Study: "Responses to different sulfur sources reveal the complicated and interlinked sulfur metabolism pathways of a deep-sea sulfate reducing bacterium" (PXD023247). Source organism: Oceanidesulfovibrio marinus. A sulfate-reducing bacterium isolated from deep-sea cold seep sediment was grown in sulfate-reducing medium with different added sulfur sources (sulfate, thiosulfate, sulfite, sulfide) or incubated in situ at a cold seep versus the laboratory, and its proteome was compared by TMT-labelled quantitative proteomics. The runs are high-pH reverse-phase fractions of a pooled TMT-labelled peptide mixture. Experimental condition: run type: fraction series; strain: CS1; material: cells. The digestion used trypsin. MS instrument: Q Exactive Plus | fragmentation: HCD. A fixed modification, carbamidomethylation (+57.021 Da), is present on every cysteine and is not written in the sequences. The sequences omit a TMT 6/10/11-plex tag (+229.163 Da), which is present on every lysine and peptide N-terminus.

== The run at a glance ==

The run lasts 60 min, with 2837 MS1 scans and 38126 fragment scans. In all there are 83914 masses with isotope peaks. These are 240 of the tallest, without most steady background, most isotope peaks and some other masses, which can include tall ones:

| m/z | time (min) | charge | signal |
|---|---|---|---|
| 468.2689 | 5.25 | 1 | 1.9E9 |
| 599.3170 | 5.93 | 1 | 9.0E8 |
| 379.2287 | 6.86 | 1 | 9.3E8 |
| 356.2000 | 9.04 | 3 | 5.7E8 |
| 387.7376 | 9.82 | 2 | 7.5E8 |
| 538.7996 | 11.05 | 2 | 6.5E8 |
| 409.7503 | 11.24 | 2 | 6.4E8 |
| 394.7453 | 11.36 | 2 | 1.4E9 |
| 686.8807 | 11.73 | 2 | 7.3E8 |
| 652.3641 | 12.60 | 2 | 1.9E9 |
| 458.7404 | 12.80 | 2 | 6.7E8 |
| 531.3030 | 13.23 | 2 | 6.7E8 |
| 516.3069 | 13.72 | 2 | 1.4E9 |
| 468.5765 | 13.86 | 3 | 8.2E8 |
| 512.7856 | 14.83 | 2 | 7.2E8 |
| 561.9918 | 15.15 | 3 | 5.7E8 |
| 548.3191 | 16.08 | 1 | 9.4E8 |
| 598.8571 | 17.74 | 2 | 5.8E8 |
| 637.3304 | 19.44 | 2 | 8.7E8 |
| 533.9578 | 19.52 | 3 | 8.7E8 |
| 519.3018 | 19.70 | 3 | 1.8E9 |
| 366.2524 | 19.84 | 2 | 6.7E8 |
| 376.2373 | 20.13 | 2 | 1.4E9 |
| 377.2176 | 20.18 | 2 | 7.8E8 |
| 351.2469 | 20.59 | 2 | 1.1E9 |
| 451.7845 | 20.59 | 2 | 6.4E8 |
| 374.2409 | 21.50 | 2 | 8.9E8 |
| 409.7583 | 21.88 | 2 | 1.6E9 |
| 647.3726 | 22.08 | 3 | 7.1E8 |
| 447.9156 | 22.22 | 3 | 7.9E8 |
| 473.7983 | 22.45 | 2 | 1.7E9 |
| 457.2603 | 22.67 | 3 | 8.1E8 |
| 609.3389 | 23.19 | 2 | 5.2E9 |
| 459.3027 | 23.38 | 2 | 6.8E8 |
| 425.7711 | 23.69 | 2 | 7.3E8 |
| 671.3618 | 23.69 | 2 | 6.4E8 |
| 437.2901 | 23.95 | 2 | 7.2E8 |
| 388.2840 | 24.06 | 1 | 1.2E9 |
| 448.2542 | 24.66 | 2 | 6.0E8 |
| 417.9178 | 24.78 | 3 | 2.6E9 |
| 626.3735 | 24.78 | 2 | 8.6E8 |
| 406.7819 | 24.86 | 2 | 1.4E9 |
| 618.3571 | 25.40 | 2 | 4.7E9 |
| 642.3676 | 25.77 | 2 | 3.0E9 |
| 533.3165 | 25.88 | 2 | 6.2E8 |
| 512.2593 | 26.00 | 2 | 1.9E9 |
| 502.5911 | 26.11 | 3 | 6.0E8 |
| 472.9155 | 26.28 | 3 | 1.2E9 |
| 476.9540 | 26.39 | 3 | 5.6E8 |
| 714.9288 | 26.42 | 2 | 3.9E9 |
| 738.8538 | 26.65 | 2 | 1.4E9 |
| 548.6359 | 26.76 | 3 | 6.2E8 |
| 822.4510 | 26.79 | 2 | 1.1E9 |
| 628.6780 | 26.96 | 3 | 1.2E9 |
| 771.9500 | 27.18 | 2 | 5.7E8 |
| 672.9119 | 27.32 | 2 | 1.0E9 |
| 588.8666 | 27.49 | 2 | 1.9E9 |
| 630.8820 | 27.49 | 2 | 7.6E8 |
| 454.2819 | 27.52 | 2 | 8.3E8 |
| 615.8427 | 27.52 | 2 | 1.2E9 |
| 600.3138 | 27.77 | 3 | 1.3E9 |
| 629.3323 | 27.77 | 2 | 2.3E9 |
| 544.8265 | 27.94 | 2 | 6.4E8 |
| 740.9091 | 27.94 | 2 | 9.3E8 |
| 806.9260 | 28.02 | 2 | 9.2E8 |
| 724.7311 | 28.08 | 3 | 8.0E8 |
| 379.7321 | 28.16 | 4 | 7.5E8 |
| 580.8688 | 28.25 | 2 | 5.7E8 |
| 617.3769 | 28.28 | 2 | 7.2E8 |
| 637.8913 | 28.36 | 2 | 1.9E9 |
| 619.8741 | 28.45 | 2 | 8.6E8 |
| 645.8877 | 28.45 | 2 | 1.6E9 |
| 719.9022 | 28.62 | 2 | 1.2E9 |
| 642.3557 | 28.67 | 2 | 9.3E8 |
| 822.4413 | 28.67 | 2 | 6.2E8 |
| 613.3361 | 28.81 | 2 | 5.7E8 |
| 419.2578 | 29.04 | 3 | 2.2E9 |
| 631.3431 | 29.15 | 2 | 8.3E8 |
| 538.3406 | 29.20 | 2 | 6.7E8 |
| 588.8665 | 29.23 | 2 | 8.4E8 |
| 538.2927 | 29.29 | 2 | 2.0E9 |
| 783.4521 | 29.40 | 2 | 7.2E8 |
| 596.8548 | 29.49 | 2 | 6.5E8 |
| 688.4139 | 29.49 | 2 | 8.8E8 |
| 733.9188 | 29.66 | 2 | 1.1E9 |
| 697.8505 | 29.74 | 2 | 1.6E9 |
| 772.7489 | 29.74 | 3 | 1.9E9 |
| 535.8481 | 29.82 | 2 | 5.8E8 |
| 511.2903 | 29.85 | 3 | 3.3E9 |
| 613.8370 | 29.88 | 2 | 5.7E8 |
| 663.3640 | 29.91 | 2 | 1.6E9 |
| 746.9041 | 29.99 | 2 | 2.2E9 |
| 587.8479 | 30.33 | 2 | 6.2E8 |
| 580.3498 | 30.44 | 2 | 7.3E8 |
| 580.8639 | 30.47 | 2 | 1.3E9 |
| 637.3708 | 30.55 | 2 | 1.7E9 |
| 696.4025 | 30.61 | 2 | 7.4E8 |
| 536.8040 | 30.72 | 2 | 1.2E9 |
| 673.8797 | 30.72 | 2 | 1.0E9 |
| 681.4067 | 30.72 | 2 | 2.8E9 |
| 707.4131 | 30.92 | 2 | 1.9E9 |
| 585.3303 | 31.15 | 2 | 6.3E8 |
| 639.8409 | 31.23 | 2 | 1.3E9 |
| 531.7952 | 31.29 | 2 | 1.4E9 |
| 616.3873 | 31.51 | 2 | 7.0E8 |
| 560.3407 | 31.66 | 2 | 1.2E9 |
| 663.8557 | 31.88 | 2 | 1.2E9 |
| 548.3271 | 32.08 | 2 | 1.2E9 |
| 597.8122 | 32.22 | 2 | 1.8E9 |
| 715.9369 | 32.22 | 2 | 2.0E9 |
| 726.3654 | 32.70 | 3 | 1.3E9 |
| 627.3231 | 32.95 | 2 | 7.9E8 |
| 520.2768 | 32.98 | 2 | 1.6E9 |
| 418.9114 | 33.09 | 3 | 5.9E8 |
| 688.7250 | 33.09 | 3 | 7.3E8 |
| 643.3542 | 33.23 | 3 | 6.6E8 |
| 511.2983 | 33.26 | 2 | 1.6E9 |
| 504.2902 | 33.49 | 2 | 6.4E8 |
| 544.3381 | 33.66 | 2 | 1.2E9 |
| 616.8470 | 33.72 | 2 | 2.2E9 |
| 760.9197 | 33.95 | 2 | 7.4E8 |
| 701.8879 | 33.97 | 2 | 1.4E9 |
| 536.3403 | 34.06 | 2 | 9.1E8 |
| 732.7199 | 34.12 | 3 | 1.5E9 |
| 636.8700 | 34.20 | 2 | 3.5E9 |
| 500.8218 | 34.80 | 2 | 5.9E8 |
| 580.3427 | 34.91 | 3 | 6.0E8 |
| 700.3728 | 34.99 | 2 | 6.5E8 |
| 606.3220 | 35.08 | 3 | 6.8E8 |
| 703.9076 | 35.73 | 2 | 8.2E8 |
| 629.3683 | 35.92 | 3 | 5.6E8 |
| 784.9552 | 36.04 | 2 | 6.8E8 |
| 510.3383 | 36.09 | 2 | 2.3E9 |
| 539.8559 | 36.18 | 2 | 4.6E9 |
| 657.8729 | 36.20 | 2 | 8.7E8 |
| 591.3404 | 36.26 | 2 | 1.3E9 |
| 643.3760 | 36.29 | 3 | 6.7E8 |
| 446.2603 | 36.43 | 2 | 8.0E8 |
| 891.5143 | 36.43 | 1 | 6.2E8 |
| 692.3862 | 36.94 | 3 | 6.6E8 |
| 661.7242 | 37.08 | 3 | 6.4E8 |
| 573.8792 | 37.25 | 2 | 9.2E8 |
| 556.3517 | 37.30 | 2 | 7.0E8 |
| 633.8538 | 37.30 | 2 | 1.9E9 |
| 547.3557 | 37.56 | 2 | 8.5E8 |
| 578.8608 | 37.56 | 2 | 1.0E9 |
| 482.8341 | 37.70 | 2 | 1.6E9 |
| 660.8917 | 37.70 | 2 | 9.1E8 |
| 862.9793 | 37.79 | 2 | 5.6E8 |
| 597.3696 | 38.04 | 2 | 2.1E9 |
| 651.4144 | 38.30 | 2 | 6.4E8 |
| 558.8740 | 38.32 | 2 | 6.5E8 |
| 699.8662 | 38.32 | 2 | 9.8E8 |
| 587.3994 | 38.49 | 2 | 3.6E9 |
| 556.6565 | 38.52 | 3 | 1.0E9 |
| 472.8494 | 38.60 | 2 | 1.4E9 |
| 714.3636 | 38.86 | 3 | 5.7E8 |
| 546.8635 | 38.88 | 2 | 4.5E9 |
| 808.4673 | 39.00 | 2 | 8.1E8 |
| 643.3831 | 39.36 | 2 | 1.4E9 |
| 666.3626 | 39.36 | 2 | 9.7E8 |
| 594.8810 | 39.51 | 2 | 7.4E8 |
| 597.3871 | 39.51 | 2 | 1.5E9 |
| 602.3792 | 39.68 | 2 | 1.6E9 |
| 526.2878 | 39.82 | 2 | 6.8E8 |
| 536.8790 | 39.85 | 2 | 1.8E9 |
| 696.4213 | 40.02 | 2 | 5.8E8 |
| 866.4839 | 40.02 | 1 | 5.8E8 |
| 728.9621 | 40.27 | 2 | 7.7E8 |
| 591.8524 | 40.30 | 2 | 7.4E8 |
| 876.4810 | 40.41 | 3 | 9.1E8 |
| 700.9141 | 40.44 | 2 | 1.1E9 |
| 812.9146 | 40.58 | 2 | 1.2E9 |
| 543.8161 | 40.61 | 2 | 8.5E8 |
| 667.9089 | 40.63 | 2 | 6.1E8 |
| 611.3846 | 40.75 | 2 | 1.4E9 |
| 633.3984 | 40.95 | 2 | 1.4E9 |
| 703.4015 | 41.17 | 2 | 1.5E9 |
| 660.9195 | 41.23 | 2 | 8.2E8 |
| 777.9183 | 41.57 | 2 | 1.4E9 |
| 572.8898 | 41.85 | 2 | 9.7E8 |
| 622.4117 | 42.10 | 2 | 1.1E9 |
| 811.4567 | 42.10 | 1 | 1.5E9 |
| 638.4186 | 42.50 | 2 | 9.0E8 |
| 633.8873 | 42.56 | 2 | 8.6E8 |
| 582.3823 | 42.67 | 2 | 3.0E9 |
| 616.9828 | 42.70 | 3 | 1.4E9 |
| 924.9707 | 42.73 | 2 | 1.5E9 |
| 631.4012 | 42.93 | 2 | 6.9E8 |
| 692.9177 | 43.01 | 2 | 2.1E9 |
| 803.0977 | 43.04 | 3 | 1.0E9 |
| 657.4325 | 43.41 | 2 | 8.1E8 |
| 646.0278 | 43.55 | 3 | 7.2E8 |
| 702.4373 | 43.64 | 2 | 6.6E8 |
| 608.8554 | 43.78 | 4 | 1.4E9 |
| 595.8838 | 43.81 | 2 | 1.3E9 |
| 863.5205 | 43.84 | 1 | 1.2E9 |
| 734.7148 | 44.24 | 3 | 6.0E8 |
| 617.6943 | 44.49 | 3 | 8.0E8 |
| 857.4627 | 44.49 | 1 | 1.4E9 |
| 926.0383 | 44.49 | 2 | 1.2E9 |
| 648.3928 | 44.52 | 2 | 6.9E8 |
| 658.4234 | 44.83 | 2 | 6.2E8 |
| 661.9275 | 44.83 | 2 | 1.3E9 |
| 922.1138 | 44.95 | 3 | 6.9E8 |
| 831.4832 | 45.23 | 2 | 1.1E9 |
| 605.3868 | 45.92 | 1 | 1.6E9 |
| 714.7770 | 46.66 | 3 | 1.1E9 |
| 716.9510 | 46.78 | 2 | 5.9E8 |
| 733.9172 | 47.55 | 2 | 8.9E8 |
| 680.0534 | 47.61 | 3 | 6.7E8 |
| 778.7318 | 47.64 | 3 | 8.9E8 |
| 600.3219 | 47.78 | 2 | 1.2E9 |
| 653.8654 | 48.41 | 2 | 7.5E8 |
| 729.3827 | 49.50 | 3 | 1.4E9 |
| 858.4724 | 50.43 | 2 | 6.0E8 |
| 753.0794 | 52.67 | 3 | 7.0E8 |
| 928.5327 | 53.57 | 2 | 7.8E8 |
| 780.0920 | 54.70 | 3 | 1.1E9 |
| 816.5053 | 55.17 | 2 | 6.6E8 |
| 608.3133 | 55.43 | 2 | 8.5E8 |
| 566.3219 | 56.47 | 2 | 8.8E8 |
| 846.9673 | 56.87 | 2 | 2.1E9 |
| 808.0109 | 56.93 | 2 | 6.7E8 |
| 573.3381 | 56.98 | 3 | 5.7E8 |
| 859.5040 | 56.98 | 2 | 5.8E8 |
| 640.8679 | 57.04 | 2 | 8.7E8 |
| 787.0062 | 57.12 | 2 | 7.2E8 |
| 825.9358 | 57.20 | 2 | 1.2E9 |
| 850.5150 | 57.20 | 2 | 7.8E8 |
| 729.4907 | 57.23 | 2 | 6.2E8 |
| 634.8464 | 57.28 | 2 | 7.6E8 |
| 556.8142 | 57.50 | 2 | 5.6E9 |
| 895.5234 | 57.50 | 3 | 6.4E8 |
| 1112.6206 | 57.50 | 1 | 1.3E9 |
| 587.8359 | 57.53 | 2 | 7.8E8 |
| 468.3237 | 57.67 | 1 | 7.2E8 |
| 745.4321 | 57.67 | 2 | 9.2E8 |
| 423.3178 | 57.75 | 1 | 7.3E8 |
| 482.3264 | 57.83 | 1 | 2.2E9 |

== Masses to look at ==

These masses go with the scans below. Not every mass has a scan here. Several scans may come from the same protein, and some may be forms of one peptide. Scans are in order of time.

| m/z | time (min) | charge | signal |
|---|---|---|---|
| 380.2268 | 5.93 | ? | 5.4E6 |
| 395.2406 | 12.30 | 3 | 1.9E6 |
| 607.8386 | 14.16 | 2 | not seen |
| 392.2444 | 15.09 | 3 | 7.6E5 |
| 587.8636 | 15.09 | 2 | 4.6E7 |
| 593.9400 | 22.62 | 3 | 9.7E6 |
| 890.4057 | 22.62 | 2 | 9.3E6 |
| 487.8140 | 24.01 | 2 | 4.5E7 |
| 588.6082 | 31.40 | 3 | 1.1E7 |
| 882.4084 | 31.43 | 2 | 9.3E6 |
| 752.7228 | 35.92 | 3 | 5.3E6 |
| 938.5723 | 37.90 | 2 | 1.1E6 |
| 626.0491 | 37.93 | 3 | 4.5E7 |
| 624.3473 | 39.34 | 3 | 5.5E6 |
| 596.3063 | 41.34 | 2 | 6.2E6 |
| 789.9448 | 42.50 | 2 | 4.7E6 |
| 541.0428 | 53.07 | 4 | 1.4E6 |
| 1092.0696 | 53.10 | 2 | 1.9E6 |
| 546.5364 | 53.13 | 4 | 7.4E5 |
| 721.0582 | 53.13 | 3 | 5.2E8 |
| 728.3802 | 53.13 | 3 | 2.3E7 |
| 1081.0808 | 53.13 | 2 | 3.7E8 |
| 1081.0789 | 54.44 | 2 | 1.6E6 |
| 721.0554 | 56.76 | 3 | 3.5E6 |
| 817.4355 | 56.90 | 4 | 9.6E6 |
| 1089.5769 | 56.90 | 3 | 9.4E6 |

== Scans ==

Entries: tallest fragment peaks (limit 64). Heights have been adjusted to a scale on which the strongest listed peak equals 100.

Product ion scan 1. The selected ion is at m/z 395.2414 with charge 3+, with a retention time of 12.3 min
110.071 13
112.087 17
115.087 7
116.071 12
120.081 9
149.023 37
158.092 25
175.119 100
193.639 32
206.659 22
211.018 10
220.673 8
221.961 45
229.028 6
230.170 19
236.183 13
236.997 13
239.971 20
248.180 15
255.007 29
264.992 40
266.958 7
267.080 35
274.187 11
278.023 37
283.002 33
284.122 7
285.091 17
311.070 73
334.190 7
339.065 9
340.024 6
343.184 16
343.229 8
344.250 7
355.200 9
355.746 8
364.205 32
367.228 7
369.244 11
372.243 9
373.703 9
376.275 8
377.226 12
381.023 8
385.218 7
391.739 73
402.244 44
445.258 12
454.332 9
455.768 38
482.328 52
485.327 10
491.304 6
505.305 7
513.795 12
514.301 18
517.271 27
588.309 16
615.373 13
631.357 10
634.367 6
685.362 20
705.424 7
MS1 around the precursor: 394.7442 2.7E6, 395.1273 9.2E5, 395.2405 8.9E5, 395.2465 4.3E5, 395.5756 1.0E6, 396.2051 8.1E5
Possible sequences:
1) RIPADQVR (confident, 99%)
Source protein: P-type Cu(2+) transporter (DQK91_02300, A0A6P1ZLV6)
Peak labels:
175.12  y1 +R
274.19  y2 +V
402.24  y3 +Q
517.27  y4 +D
588.31  y5 +A
685.36  y6 +P
343.18  y6++
193.64  b1++ +R
391.74  b5++
455.77  b6++ +Q
505.31  b7++ +V
158.09  y1-NH3
385.22  y3-NH3
482.33  b2-NH3
284.12  int(PAD)
112.09  immonium R-NH3
230.17  tag ion

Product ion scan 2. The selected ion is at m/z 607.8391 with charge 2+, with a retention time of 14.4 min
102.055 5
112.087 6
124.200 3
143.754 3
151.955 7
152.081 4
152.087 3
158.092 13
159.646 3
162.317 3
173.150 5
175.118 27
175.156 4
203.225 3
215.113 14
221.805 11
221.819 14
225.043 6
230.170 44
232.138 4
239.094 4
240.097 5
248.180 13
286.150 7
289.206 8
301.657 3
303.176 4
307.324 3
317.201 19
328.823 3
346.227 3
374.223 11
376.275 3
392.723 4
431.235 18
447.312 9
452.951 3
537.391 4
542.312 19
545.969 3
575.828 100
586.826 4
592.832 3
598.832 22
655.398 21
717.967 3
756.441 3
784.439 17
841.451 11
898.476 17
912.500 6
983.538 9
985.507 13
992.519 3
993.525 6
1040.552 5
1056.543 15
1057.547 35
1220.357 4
Possible sequences:
1) SGPALEQAGR (confident, 99%)
Source protein: P-type Cu(2+) transporter (DQK91_02300, A0A6P1ZLV6)
Peak labels:
175.12  y1 +R
232.14  y2 +G
303.18  y3 +A
431.24  y4 +Q
841.45  y8
898.48  y9 +G
317.20  b1 +S
374.22  b2 +G
542.31  b4 +PA
655.40  b5 +L
784.44  b6 +E
912.50  b7 +Q
983.54  b8 +A
1040.55  b9 +G
158.09  y1-NH3
215.11  y2-NH3
286.15  y3-NH3
289.21  a1
346.23  a2
756.44  a6
598.83  precursor-H2O++
102.06  immonium E
112.09  immonium R-NH3
230.17  tag ion

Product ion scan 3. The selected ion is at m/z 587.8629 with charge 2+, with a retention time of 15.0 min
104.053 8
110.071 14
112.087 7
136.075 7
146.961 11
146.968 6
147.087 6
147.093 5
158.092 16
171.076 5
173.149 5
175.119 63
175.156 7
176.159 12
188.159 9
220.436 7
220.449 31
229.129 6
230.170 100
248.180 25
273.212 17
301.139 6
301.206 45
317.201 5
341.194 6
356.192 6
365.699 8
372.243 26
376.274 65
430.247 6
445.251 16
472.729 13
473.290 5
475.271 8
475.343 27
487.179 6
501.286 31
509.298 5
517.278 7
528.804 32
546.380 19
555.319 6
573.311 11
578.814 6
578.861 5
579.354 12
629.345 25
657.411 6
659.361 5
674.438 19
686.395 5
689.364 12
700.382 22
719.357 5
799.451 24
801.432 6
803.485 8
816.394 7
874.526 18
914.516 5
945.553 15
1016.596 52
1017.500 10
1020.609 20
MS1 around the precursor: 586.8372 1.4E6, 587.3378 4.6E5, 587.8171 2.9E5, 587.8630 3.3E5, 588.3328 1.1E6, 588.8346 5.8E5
Possible sequences:
1) AAEQAVK (confident, 99%)
Source protein: Transaldolase (E8L03_20695, A0ABX6NLS1)
Peak labels:
376.27  y1 +K
475.34  y2 +V
546.38  y3 +A
674.44  y4 +Q
803.49  y5 +E
874.53  y6 +A
301.21  b1 +A
372.24  b2 +A
501.29  b3 +E
629.35  b4 +Q
700.38  b5 +A
799.45  b6 +V
657.41  y4-NH3
273.21  a1
473.29  a3
578.86  precursor-H2O++
579.35  precursor-NH3++
230.17  tag ion

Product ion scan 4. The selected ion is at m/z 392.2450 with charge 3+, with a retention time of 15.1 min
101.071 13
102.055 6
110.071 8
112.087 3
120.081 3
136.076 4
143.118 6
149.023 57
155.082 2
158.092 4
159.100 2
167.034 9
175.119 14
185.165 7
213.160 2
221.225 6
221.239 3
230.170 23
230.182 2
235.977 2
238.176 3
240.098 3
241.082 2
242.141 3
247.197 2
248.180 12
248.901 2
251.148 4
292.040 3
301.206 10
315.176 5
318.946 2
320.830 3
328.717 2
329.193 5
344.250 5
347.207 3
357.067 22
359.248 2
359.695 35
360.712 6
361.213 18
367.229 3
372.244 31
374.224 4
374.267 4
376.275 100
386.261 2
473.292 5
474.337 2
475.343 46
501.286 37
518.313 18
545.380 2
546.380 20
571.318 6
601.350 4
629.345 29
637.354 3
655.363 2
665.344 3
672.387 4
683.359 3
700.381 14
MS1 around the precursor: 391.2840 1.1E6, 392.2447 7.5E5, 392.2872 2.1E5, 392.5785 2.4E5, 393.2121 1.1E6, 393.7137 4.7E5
Same neutral mass as scan 3, at another charge and at about the same time. Recurring here: scan 3's b1, b2, b3, b4, b5, y1, y2 and y3.
Possible sequences:
1) AAEQAVK (confident, 99%)
Source protein: Transaldolase (E8L03_20695, A0ABX6NLS1)
Peak labels:
376.28  y1 +K
475.34  y2 +V
238.18  y2++
546.38  y3 +A
301.21  b1 +A
372.24  b2 +A
501.29  b3 +E
629.35  b4 +Q
700.38  b5 +A
359.25  y1-NH3
683.36  b5-NH3
344.25  a2
473.29  a3
601.35  a4
672.39  a5
101.07  immonium Q
102.06  immonium E
230.17  tag ion

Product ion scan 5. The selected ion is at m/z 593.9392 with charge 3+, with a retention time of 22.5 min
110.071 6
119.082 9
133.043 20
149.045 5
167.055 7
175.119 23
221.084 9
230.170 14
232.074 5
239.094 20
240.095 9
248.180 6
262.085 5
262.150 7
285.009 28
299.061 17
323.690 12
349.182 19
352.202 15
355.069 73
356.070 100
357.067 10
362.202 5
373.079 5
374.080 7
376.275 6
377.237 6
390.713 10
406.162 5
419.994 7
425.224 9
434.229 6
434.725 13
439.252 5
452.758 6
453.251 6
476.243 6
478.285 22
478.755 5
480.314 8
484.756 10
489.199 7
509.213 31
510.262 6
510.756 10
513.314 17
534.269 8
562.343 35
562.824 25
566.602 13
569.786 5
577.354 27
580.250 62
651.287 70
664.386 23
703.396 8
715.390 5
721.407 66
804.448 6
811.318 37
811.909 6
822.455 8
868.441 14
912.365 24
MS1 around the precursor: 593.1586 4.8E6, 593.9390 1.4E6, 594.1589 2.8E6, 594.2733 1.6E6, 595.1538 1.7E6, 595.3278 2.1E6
Possible sequences:
1) FTVSGM(+15.99)TCAACSSR (confident, 99%)
Source protein: P-type Cu(2+) transporter (DQK91_02300, A0A6P1ZLV6)
Peak labels:
175.12  y1 +R
262.15  y2 +S
349.18  y3 +S
509.21  y4 +C
580.25  y5 +A
651.29  y6 +A
811.32  y7 +C
406.16  y7++
912.37  y8 +T
377.24  b1 +F
478.29  b2 +T
577.35  b3 +V
664.39  b4 +S
721.41  b5 +G
868.44  b6 +M(+15.99)
703.40  b5-H2O
804.45  b6-CH4SO
232.07  int(CA)
262.09  int(TC)
133.04  immonium C(cam)
230.17  tag ion

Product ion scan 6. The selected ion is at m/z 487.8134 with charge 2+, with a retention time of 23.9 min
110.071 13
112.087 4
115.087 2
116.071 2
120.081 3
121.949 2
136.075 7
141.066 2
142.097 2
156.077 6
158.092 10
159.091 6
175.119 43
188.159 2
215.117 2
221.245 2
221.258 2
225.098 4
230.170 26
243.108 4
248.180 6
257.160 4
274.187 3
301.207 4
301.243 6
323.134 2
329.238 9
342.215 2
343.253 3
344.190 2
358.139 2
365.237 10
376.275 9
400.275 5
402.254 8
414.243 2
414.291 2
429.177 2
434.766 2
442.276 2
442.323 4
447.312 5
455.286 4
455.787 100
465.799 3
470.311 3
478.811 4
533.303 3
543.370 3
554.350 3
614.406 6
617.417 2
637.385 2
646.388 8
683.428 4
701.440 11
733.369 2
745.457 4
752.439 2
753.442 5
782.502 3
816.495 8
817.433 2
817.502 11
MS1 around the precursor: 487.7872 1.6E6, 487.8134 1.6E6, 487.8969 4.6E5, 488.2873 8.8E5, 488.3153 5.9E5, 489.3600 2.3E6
Possible sequences:
1) VLTASVR (confident, 99%)
Source protein: Transaldolase (E8L03_20695, A0ABX6NLS1)
Peak labels:
175.12  y1 +R
274.19  y2 +V
533.30  y5 +TAS
646.39  y6 +L
329.24  b1 +V
442.32  b2 +L
543.37  b3 +T
614.41  b4 +A
701.44  b5 +S
158.09  y1-NH3
257.16  y2-NH3
344.19  y3-NH3
414.24  y4-H2O
683.43  b5-H2O
782.50  b6-H2O
301.24  a1
478.81  precursor-H2O++
112.09  immonium R-NH3
230.17  tag ion

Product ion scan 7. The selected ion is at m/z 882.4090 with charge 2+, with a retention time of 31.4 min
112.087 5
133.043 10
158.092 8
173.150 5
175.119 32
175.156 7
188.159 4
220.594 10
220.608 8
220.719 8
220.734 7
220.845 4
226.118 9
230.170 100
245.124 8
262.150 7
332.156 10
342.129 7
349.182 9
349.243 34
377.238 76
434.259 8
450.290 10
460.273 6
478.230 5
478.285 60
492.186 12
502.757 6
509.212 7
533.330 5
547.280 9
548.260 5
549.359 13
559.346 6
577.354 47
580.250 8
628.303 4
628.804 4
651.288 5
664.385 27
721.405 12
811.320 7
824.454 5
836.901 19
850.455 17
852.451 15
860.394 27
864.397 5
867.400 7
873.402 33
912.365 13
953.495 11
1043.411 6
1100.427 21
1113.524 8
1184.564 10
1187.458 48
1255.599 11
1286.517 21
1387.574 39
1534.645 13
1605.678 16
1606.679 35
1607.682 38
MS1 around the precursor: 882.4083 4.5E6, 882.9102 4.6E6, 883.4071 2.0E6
Against scan 5, the neutral mass is about 15.99 Da lighter. Recurring here: that scan's y1, y2, y3, y4, y5, y6, y7 and y8. Shifted by that mass: that scan's b6 to 852.45.
Possible sequences:
1) FTVSGMTCAACSSR (confident, 99%)
Source protein: P-type Cu(2+) transporter (DQK91_02300, A0A6P1ZLV6)
Peak labels:
175.12  y1 +R
262.15  y2 +S
349.18  y3 +S
509.21  y4 +C
580.25  y5 +A
651.29  y6 +A
811.32  y7 +C
912.37  y8 +T
1043.41  y9 +M
1100.43  y10 +G
1187.46  y11 +S
1286.52  y12 +V
1387.57  y13 +T
377.24  b1 +F
478.29  b2 +T
577.35  b3 +V
664.39  b4 +S
721.41  b5 +G
852.45  b6 +M
953.50  b7 +T
1113.52  b8 +C
1184.56  b9 +A
1255.60  b10 +A
158.09  y1-NH3
245.12  y2-NH3
332.16  y3-NH3
492.19  y4-NH3
460.27  b2-H2O
559.35  b3-H2O
349.24  a1
450.29  a2
549.36  a3
824.45  a6
873.40  precursor-H2O++
112.09  immonium R-NH3
133.04  immonium C(cam)
230.17  tag ion

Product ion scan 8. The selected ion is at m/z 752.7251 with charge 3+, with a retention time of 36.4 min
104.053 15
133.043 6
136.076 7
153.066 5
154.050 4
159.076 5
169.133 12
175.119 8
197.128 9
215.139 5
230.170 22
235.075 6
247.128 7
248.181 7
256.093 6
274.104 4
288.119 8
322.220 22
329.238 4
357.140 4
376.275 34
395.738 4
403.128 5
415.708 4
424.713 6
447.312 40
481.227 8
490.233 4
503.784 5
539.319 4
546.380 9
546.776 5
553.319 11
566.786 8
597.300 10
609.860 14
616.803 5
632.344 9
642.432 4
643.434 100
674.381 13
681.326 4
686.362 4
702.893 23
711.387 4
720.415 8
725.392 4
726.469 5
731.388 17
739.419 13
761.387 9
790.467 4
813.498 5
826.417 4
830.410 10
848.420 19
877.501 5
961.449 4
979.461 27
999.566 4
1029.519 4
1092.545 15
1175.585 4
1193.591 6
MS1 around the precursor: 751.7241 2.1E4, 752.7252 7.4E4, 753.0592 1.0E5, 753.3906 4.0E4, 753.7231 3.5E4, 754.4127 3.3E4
Possible sequences:
1) SSLDESMLTGESM(+15.99)PVAK (confident, 99%)
Source protein: P-type Cu(2+) transporter (DQK91_02300, A0A6P1ZLV6)
Peak labels:
376.28  y1 +K
447.31  y2 +A
546.38  y3 +V
643.43  y4 +P
322.22  y4++
790.47  y5 +M(+15.99)
395.74  y5++
877.50  y6 +S
632.34  b4
761.39  b5 +E
848.42  b6 +S
979.46  b7 +M
1092.55  b8 +L
1193.59  b9 +T
726.47  y5-CH4SO
813.50  y6-CH4SO
999.57  y8-CH4SO
830.41  b6-H2O
961.45  b7-H2O
1175.59  b9-H2O
731.39  precursor-CH4SO+++
159.08  int(TG)
169.13  int(PV-CO)
197.13  int(PV)
215.14  int(LT)
235.08  int(SM(+15.99))
256.09  int(GES-H2O)
274.10  int(GES)
288.12  int(TGE)
104.05  immonium M
230.17  tag ion

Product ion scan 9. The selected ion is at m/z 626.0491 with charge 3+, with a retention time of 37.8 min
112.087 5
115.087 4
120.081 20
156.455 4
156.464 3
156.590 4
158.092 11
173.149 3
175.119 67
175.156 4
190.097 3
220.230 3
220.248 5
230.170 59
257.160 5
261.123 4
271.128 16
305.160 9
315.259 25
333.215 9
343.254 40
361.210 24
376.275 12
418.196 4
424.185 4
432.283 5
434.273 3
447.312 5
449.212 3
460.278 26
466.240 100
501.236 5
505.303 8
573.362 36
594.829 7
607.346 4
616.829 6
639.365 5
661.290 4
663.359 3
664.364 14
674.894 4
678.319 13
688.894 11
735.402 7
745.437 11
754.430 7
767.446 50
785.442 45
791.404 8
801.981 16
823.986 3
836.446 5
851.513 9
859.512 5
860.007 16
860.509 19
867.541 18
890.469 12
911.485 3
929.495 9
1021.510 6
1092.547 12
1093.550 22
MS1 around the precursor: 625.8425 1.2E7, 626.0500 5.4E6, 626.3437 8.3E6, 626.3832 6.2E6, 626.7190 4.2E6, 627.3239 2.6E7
Possible sequences:
1) IPADQVRPGNVLLVR (confident, 99%)
Source protein: P-type Cu(2+) transporter (DQK91_02300, A0A6P1ZLV6)
Peak labels:
175.12  y1 +R
867.54  y8
434.27  y8++
767.45  y14++
343.25  b1 +I
754.43  b5
505.30  b7++ +VR
639.37  b10++ +PGN
688.89  b11++ +V
745.44  b12++ +L
801.98  b13++ +L
851.51  b14++ +V
158.09  y1-NH3
257.16  y2-NH3
674.89  y12-NH3++
315.26  a1
112.09  immonium R-NH3
230.17  tag ion

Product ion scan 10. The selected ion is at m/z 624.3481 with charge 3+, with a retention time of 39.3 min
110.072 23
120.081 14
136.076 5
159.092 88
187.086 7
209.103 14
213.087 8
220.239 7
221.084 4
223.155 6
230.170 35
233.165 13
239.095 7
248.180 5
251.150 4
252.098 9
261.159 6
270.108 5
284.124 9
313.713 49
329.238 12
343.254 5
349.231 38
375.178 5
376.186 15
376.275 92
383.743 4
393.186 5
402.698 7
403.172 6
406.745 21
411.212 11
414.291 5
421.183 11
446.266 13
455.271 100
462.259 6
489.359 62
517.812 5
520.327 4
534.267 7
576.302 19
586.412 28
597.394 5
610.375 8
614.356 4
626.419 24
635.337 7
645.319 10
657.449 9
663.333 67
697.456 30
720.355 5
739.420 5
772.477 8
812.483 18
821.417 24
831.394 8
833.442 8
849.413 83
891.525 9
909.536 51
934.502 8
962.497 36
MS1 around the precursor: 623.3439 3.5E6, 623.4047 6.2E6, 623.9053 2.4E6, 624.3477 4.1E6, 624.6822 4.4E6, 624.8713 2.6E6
Possible sequences:
1) TMNSWIPN(+0.98)AHIK (confident, 99%)
Source protein: Transaldolase (E8L03_20695, A0ABX6NLS1)
Peak labels:
376.28  y1 +K
489.36  y2 +I
626.42  y3 +H
313.71  y3++
697.46  y4 +A
349.23  y4++
812.48  y5 +N(+0.98)
406.75  y5++
909.54  y6 +P
455.27  y6++
462.26  b2 +TM
576.30  b3 +N
663.33  b4 +S
849.41  b5 +W
962.50  b6 +I
645.32  b4-H2O
635.34  a4
821.42  a5
934.50  a6
209.10  int(AH)
213.09  int(PN(+0.98))
223.16  int(HI-CO)
251.15  int(HI)
284.12  int(PN(+0.98)A)
421.18  int(PN(+0.98)AH)
534.27  int(PN(+0.98)AHI)
110.07  immonium H
159.09  immonium W
230.17  tag ion

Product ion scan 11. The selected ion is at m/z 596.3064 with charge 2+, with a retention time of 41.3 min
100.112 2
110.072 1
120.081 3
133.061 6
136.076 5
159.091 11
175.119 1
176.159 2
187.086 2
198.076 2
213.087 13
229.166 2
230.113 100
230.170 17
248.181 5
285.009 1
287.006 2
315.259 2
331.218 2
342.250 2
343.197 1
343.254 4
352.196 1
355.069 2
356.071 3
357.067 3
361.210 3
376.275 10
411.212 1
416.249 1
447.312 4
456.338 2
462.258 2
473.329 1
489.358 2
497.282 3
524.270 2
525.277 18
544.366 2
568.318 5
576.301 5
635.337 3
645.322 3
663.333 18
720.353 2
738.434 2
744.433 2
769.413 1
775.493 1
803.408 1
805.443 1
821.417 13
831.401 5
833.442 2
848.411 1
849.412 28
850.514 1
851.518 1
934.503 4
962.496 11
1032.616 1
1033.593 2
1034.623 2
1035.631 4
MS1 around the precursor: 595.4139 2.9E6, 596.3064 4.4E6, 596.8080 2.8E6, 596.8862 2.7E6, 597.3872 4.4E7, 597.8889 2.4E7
Compared with scan 10, this peptide measures about 679.42 Da lighter. The peaks in common include scan 10's b2, b3, b4, b5 and b6. Moved by the same mass: scan 10's y5 to 133.06 (y1 here), y6 to 230.11 (y2 here).
Possible sequences:
1) TMNSWIPN (confident, 99%)
Source protein: Transaldolase (E8L03_20695, A0ABX6NLS1)
Peak labels:
133.06  y1 +N
230.11  y2 +P
343.20  y3 +I
331.22  b1 +T
462.26  b2 +M
576.30  b3 +N
663.33  b4 +S
849.41  b5 +W
962.50  b6 +I
213.09  y2-NH3
645.32  b4-H2O
831.40  b5-H2O
635.34  a4
821.42  a5
934.50  a6
159.09  immonium W
230.17  tag ion

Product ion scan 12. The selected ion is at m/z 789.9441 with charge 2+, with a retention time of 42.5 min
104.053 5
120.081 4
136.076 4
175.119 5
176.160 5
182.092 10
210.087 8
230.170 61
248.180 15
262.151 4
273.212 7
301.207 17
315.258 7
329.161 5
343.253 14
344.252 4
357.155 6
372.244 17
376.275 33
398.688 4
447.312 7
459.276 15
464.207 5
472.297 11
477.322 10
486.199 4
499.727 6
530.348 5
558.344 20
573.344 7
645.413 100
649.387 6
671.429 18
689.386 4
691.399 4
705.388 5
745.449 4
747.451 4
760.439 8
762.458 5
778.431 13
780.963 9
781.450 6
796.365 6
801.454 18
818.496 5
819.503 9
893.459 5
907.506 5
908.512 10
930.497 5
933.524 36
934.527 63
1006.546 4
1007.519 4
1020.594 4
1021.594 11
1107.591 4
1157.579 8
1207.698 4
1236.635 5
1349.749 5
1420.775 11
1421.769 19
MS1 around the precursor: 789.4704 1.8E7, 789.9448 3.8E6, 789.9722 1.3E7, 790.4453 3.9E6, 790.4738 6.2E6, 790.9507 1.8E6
Possible sequences:
1) LETLDEW(+15.99)AK (probable, 90%)
Source protein: Transaldolase (E8L03_20695, A0ABX6NLS1)
Peak labels:
376.28  y1 +K
447.31  y2 +A
649.39  y3 +W(+15.99)
778.43  y4 +E
893.46  y5 +D
1006.55  y6 +L
1107.59  y7 +T
1236.64  y8 +E
343.25  b1 +L
472.30  b2 +E
573.34  b3 +T
801.45  b5 +LD
930.50  b6 +E
315.26  a1
230.17  tag ion

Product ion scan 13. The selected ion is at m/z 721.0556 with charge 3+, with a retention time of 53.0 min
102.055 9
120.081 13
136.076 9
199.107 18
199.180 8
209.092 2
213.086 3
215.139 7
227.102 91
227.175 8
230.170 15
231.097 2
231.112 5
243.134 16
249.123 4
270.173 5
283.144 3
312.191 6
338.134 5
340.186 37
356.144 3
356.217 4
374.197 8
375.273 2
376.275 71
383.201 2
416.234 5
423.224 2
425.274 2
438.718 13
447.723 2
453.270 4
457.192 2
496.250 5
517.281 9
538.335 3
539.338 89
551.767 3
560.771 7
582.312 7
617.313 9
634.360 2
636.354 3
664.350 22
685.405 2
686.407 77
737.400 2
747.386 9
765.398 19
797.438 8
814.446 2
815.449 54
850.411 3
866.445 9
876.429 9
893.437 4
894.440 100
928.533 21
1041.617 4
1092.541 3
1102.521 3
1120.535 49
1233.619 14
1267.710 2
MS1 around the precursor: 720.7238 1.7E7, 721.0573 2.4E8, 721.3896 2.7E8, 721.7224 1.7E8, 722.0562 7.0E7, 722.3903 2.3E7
Possible sequences:
1) GETFTEPELLEFYK (confident, 99%)
Source protein: Transaldolase (E8L03_20695, A0ABX6NLS1)
Peak labels:
376.28  y1 +K
539.34  y2 +Y
270.17  y2++
686.41  y3 +F
815.45  y4 +E
928.53  y5 +L
1041.62  y6 +L
1267.71  y8 +PE
634.36  y8++
416.23  b2 +GE
517.28  b3 +T
664.35  b4 +F
765.40  b5 +T
894.44  b6 +E
1120.54  b8 +PE
1233.62  b9 +L
797.44  y4-H2O
747.39  b5-H2O
876.43  b6-H2O
1102.52  b8-H2O
636.35  a4
737.40  a5
866.45  a6
1092.54  a8
199.11  int(EP-CO)
199.18  int(LL-CO)
209.09  int(EP-H2O)
213.09  int(ET-H2O)
215.14  int(EL-CO)
227.10  int(EP)
227.18  int(LL)
231.10  int(ET)
231.11  int(TF-H2O)
243.13  int(EL)
249.12  int(TF)
338.13  int(EPE-H2O)
340.19  int(PEL)
356.14  int(EPE)
356.22  int(ELL)
453.27  int(PELL)
457.19  int(TEPE)
582.31  int(PELLE)
102.06  immonium E
120.08  immonium F
136.08  immonium Y
230.17  tag ion

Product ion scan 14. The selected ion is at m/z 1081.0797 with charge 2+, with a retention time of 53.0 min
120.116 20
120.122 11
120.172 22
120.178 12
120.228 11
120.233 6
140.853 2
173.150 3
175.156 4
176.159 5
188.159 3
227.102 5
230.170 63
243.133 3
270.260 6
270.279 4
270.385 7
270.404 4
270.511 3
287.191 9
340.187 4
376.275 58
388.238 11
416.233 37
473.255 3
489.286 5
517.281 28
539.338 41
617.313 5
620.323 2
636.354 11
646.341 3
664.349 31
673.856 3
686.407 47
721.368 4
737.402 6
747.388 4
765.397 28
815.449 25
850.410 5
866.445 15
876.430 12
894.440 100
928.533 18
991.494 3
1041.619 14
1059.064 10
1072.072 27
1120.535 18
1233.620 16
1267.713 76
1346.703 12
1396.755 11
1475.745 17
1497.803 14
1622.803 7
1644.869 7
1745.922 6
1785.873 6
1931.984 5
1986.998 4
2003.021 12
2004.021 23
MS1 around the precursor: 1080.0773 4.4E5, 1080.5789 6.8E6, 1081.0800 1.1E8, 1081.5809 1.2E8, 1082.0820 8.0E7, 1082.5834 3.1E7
Same neutral mass as scan 13, in a different charge state and at about the same time. Shared peaks include that scan's b9, y1, y2, y3, y4, y5, y6 and y8.
Possible sequences:
1) GETFTEPELLEFYK (confident, 99%)
Source protein: Transaldolase (E8L03_20695, A0ABX6NLS1)
Peak labels:
376.28  y1 +K
539.34  y2 +Y
686.41  y3 +F
815.45  y4 +E
928.53  y5 +L
1041.62  y6 +L
1267.71  y8 +PE
1396.76  y9 +E
1497.80  y10 +T
1644.87  y11 +F
1745.92  y12 +T
287.19  b1 +G
416.23  b2 +E
517.28  b3 +T
664.35  b4 +F
765.40  b5 +T
894.44  b6 +E
991.49  b7 +P
1120.54  b8 +E
1233.62  b9 +L
1346.70  b10 +L
1475.75  b11 +E
1622.80  b12 +F
1785.87  b13 +Y
646.34  b4-H2O
747.39  b5-H2O
876.43  b6-H2O
388.24  a2
489.29  a3
636.35  a4
737.40  a5
866.45  a6
1072.07  precursor-H2O++
227.10  int(EP)
243.13  int(EL)
340.19  int(PEL)
230.17  tag ion

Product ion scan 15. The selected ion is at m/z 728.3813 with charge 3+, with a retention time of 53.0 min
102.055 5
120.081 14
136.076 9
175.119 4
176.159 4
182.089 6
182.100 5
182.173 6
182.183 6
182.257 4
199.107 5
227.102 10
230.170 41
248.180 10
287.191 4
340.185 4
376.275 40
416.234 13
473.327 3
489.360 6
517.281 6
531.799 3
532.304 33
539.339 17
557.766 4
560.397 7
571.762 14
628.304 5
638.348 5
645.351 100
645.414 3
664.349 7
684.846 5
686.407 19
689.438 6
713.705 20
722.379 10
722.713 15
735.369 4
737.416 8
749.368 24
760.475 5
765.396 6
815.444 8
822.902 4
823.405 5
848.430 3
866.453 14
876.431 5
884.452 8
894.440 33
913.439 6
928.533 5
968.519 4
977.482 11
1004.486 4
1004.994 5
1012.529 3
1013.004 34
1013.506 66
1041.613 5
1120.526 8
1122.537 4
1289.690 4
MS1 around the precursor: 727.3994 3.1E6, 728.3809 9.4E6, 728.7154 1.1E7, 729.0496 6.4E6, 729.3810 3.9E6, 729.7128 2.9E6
Compared with scan 13, this peptide measures about 21.98 Da heavier. Shared peaks include that scan's b5, b6, y1, y2, y3, y4, y5 and y6. Moved by the same mass, divided by the ion's charge: that scan's y8 to 1289.69, y8++ to 645.35.
Possible sequences:
1) GETFTEPELLEFYK plus a sodium ion in place of a proton (+21.982 Da), site not determined (probable, 90%)
Source protein: Transaldolase (E8L03_20695, A0ABX6NLS1)
Peak labels:
376.28  y1 +K
539.34  y2 +Y
686.41  y3 +F
815.44  y4 +E
928.53  y5 +L
1041.61  y6 +L
1289.69  y8 +PE(+21.98)
645.35  y8++
884.45  y12++
287.19  b1 +G
416.23  b2 +E
517.28  b3 +T
664.35  b4 +F
765.40  b5 +T
894.44  b6 +E
876.43  b6-H2O
722.38  precursor-H2O+++
199.11  int(EP-CO)
227.10  int(EP)
102.06  immonium E
120.08  immonium F
136.08  immonium Y
230.17  tag ion
722.71  precursor-H2O+++ M+1

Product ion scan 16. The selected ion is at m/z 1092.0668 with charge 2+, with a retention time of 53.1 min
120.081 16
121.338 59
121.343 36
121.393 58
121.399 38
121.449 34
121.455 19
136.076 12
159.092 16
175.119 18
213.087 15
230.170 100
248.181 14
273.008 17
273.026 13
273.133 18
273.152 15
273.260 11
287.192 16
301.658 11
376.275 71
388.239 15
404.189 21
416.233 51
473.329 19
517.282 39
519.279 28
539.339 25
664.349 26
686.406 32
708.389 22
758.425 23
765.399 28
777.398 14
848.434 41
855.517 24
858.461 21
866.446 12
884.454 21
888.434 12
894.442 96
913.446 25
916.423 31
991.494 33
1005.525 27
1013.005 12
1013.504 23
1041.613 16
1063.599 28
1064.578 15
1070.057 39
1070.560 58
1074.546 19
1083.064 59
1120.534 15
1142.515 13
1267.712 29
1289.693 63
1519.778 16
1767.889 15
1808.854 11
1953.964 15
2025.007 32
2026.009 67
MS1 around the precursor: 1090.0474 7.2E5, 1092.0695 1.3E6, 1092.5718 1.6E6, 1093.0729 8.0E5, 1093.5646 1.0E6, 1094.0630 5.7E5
The same neutral mass as scan 15, in a different charge state and at about the same time. A modification may sit on another residue here, which would move the fragments between the two sites. Recurring here: that scan's b4, b5, b6, y1, y2, y3, y8 and y12++.
Possible sequences:
1) GETFTEPELLEFYK, carrying a sodium ion in place of a proton (+21.982 Da) at an undetermined site (probable, 90%)
Source protein: Transaldolase (E8L03_20695, A0ABX6NLS1)
Peak labels:
376.28  y1 +K
539.34  y2 +Y
686.41  y3 +F
1063.60  y6 +LLE(+21.98)
1289.69  y8 +PE
1519.78  y10 +TE
1767.89  y12 +TF
884.45  y12++
287.19  b1 +G
416.23  b2 +E
517.28  b3 +T
664.35  b4 +F
765.40  b5 +T
894.44  b6 +E
991.49  b7 +P
1120.53  b8 +E
388.24  a2
866.45  a6
1083.06  precursor-H2O++
120.08  immonium F
136.08  immonium Y
230.17  tag ion

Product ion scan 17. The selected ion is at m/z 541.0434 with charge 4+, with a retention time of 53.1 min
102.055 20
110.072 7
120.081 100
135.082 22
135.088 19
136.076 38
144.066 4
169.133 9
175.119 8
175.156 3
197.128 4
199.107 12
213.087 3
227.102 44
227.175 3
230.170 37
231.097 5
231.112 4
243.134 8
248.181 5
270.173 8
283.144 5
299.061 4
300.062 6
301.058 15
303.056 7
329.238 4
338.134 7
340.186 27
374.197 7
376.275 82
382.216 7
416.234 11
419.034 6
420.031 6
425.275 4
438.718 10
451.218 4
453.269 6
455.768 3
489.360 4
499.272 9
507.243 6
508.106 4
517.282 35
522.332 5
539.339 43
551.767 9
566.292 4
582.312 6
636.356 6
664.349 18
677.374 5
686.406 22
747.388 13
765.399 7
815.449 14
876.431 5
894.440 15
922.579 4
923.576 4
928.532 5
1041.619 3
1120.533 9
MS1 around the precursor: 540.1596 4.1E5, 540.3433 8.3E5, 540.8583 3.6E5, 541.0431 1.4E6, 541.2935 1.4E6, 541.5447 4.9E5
Same neutral mass as scan 14, in a different charge state and at about the same time. The peaks in common include that scan's b6, b8, y1, y2, y3, y4, y5 and y6.
Possible sequences:
1) GETFTEPELLEFYK (confident, 99%)
Source protein: Transaldolase (E8L03_20695, A0ABX6NLS1)
Peak labels:
376.28  y1 +K
539.34  y2 +Y
270.17  y2++
686.41  y3 +F
815.45  y4 +E
928.53  y5 +L
1041.62  y6 +L
416.23  b2 +GE
517.28  b3 +T
664.35  b4 +F
765.40  b5 +T
894.44  b6 +E
1120.53  b8 +PE
455.77  y5-H2O++
499.27  b3-H2O
747.39  b5-H2O
876.43  b6-H2O
636.36  a4
199.11  int(EP-CO)
213.09  int(ET-H2O)
227.10  int(EP)
227.18  int(LL)
231.10  int(ET)
243.13  int(EL)
340.19  int(PEL)
453.27  int(PELL)
582.31  int(PELLE)
102.06  immonium E
120.08  immonium F
136.08  immonium Y
230.17  tag ion

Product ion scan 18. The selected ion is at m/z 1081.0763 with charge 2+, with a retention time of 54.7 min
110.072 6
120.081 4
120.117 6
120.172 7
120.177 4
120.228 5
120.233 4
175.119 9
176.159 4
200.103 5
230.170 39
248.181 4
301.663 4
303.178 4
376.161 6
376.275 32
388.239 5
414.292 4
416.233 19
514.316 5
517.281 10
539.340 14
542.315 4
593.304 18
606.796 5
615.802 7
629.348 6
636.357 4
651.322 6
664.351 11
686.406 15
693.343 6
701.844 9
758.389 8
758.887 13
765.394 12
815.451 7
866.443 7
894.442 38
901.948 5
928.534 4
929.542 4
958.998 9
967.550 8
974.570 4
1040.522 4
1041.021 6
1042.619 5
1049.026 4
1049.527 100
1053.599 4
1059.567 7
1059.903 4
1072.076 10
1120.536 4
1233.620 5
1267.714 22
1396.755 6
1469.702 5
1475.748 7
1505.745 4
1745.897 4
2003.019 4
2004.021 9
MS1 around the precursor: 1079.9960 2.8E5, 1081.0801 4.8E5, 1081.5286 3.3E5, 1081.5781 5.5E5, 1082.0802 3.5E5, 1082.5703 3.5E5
The same neutral mass as scan 17, at another charge, but 2 min later. The peaks in common include that scan's b5, b6, b8, y1, y2, y3, y4 and y5.
Possible sequences:
1) GETFTEPELLEFYK (confident, 99%)
Source protein: Transaldolase (E8L03_20695, A0ABX6NLS1)
Peak labels:
376.28  y1 +K
539.34  y2 +Y
686.41  y3 +F
815.45  y4 +E
928.53  y5 +L
1267.71  y8 +PEL
1396.76  y9 +E
416.23  b2 +GE
517.28  b3 +T
664.35  b4 +F
765.39  b5 +T
894.44  b6 +E
1120.54  b8 +PE
1233.62  b9 +L
1475.75  b11 +LE
388.24  a2
636.36  a4
866.44  a6
1072.08  precursor-H2O++
120.08  immonium F
230.17  tag ion
929.54  y5 M+1

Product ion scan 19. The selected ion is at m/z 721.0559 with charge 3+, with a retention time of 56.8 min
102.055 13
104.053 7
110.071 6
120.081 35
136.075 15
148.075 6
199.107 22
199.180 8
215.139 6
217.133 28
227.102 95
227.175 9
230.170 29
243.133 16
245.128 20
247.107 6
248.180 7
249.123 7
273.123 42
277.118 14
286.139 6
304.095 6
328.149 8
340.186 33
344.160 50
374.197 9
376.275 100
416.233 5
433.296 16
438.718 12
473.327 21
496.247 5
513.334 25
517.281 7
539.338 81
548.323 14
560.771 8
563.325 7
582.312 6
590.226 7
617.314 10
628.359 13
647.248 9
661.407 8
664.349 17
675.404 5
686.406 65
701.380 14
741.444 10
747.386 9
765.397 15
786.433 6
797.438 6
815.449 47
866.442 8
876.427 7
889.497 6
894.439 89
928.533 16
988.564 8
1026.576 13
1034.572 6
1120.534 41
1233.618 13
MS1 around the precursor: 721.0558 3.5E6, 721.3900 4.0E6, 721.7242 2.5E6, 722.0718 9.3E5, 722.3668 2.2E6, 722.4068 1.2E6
Same precursor as scan 13, but 4 min later. Shared peaks include that scan's b6, b8, b9, y1, y2, y3, y4 and y5.
Possible sequences:
1) GETFTEPELLEFYK (confident, 99%)
Source protein: Transaldolase (E8L03_20695, A0ABX6NLS1)
Peak labels:
376.28  y1 +K
539.34  y2 +Y
686.41  y3 +F
815.45  y4 +E
928.53  y5 +L
416.23  b2 +GE
517.28  b3 +T
664.35  b4 +F
765.40  b5 +T
894.44  b6 +E
1120.53  b8 +PE
1233.62  b9 +L
797.44  y4-H2O
747.39  b5-H2O
876.43  b6-H2O
866.44  a6
199.11  int(EP-CO)
199.18  int(LL-CO)
215.14  int(EL-CO)
227.10  int(EP)
227.18  int(LL)
243.13  int(EL)
249.12  int(TF)
277.12  int(EF)
328.15  int(TEP)
340.19  int(PEL)
582.31  int(PELLE)
102.06  immonium E
120.08  immonium F
136.08  immonium Y
230.17  tag ion

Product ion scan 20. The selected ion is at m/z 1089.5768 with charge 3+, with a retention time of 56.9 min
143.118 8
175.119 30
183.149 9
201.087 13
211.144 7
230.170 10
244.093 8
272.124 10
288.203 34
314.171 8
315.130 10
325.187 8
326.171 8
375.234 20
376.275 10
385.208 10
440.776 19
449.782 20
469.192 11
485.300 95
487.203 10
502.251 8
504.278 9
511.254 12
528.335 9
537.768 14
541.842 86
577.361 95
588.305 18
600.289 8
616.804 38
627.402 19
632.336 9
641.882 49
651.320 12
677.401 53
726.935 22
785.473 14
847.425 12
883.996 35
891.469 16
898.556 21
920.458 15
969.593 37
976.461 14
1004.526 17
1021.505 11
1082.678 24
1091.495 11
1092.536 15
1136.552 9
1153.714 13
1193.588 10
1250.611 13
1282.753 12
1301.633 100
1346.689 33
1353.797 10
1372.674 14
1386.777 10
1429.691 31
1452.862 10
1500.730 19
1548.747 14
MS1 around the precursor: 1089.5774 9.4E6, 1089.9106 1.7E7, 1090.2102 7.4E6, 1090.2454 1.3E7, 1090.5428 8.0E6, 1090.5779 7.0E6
Possible sequences:
1) QVAVGTIALAEAVANEAGAPLDESQQESLR (confident, 99%)
Source protein: P-type Cu(2+) transporter (DQK91_02300, A0A6P1ZLV6)
Peak labels:
175.12  y1 +R
288.20  y2 +L
375.23  y3 +S
504.28  y4 +E
632.34  y5 +Q
847.43  y7 +SQ
976.46  y8 +E
1091.50  y9 +D
1301.63  y11 +PL
651.32  y11++
1372.67  y12 +A
1429.69  y13 +G
1500.73  y14 +A
528.34  b3 +QVA
627.40  b4 +V
785.47  b6 +GT
898.56  b7 +I
969.59  b8 +A
1082.68  b9 +L
1153.71  b10 +A
1282.75  b11 +E
1353.80  b12 +A
1452.86  b13 +V
272.12  int(AEA)
314.17  int(LAE)
315.13  int(ANE)
326.17  int(PLD)
385.21  int(ALAE)
230.17  tag ion

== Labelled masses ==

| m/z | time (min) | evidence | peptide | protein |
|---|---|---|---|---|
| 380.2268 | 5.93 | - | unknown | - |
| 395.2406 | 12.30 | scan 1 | RIPADQVR | P-type Cu(2+) transporter (A0A6P1ZLV6) |
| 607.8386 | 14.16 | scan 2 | SGPALEQAGR | P-type Cu(2+) transporter (A0A6P1ZLV6) |
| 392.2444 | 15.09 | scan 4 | AAEQAVK | Transaldolase (A0ABX6NLS1) |
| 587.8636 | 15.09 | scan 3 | AAEQAVK | Transaldolase (A0ABX6NLS1) |
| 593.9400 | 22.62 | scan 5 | FTVSGM(+15.99)TCAACSSR | P-type Cu(2+) transporter (A0A6P1ZLV6) |
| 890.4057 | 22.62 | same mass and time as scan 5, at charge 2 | FTVSGM(+15.99)TCAACSSR | P-type Cu(2+) transporter (A0A6P1ZLV6) |
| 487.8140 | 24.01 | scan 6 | VLTASVR | Transaldolase (A0ABX6NLS1) |
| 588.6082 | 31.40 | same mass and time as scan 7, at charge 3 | FTVSGMTCAACSSR | P-type Cu(2+) transporter (A0A6P1ZLV6) |
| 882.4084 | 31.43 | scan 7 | FTVSGMTCAACSSR | P-type Cu(2+) transporter (A0A6P1ZLV6) |
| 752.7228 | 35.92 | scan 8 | SSLDESMLTGESM(+15.99)PVAK | P-type Cu(2+) transporter (A0A6P1ZLV6) |
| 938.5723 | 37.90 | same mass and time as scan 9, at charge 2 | IPADQVRPGNVLLVR | P-type Cu(2+) transporter (A0A6P1ZLV6) |
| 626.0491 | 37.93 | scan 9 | IPADQVRPGNVLLVR | P-type Cu(2+) transporter (A0A6P1ZLV6) |
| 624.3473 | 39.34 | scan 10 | TMNSWIPN(+0.98)AHIK | Transaldolase (A0ABX6NLS1) |
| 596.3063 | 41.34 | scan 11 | TMNSWIPN | Transaldolase (A0ABX6NLS1) |
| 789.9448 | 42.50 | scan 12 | LETLDEW(+15.99)AK | Transaldolase (A0ABX6NLS1) |
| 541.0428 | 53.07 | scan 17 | GETFTEPELLEFYK | Transaldolase (A0ABX6NLS1) |
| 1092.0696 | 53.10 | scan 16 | GETFTEPELLEFYK with a sodium ion in place of a proton (+21.982 Da); the site is not settled | Transaldolase (A0ABX6NLS1) |
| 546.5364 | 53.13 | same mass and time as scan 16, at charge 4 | GETFTEPELLEFYK and a sodium ion in place of a proton (+21.982 Da), position not fixed by the fragments | Transaldolase (A0ABX6NLS1) |
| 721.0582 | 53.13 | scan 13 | GETFTEPELLEFYK | Transaldolase (A0ABX6NLS1) |
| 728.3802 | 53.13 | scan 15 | GETFTEPELLEFYK, carrying a sodium ion in place of a proton (+21.982 Da) at an undetermined site | Transaldolase (A0ABX6NLS1) |
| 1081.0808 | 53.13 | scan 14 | GETFTEPELLEFYK | Transaldolase (A0ABX6NLS1) |
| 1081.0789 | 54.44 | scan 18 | GETFTEPELLEFYK | Transaldolase (A0ABX6NLS1) |
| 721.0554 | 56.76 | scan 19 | GETFTEPELLEFYK | Transaldolase (A0ABX6NLS1) |
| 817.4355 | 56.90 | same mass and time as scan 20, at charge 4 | QVAVGTIALAEAVANEAGAPLDESQQESLR | P-type Cu(2+) transporter (A0A6P1ZLV6) |
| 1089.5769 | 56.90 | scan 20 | QVAVGTIALAEAVANEAGAPLDESQQESLR | P-type Cu(2+) transporter (A0A6P1ZLV6) |

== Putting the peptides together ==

- Scans 1, 2, 5, 7, 8, 9 and 20: 6 peptides of P-type Cu(2+) transporter (DQK91_02300, A0A6P1ZLV6). These scans cover residues 11-24, 348-363, 379-395, 518-527 and 616-645 of its 877 residues.
- Scans 3, 4, 6, 10, 11, 12, 13, 14, 15, 16, 17, 18 and 19: 6 peptides of Transaldolase (E8L03_20695, A0ABX6NLS1). These scans cover residues 53-66, 102-113, 123-129, 196-202 and 222-230 of its 288 residues.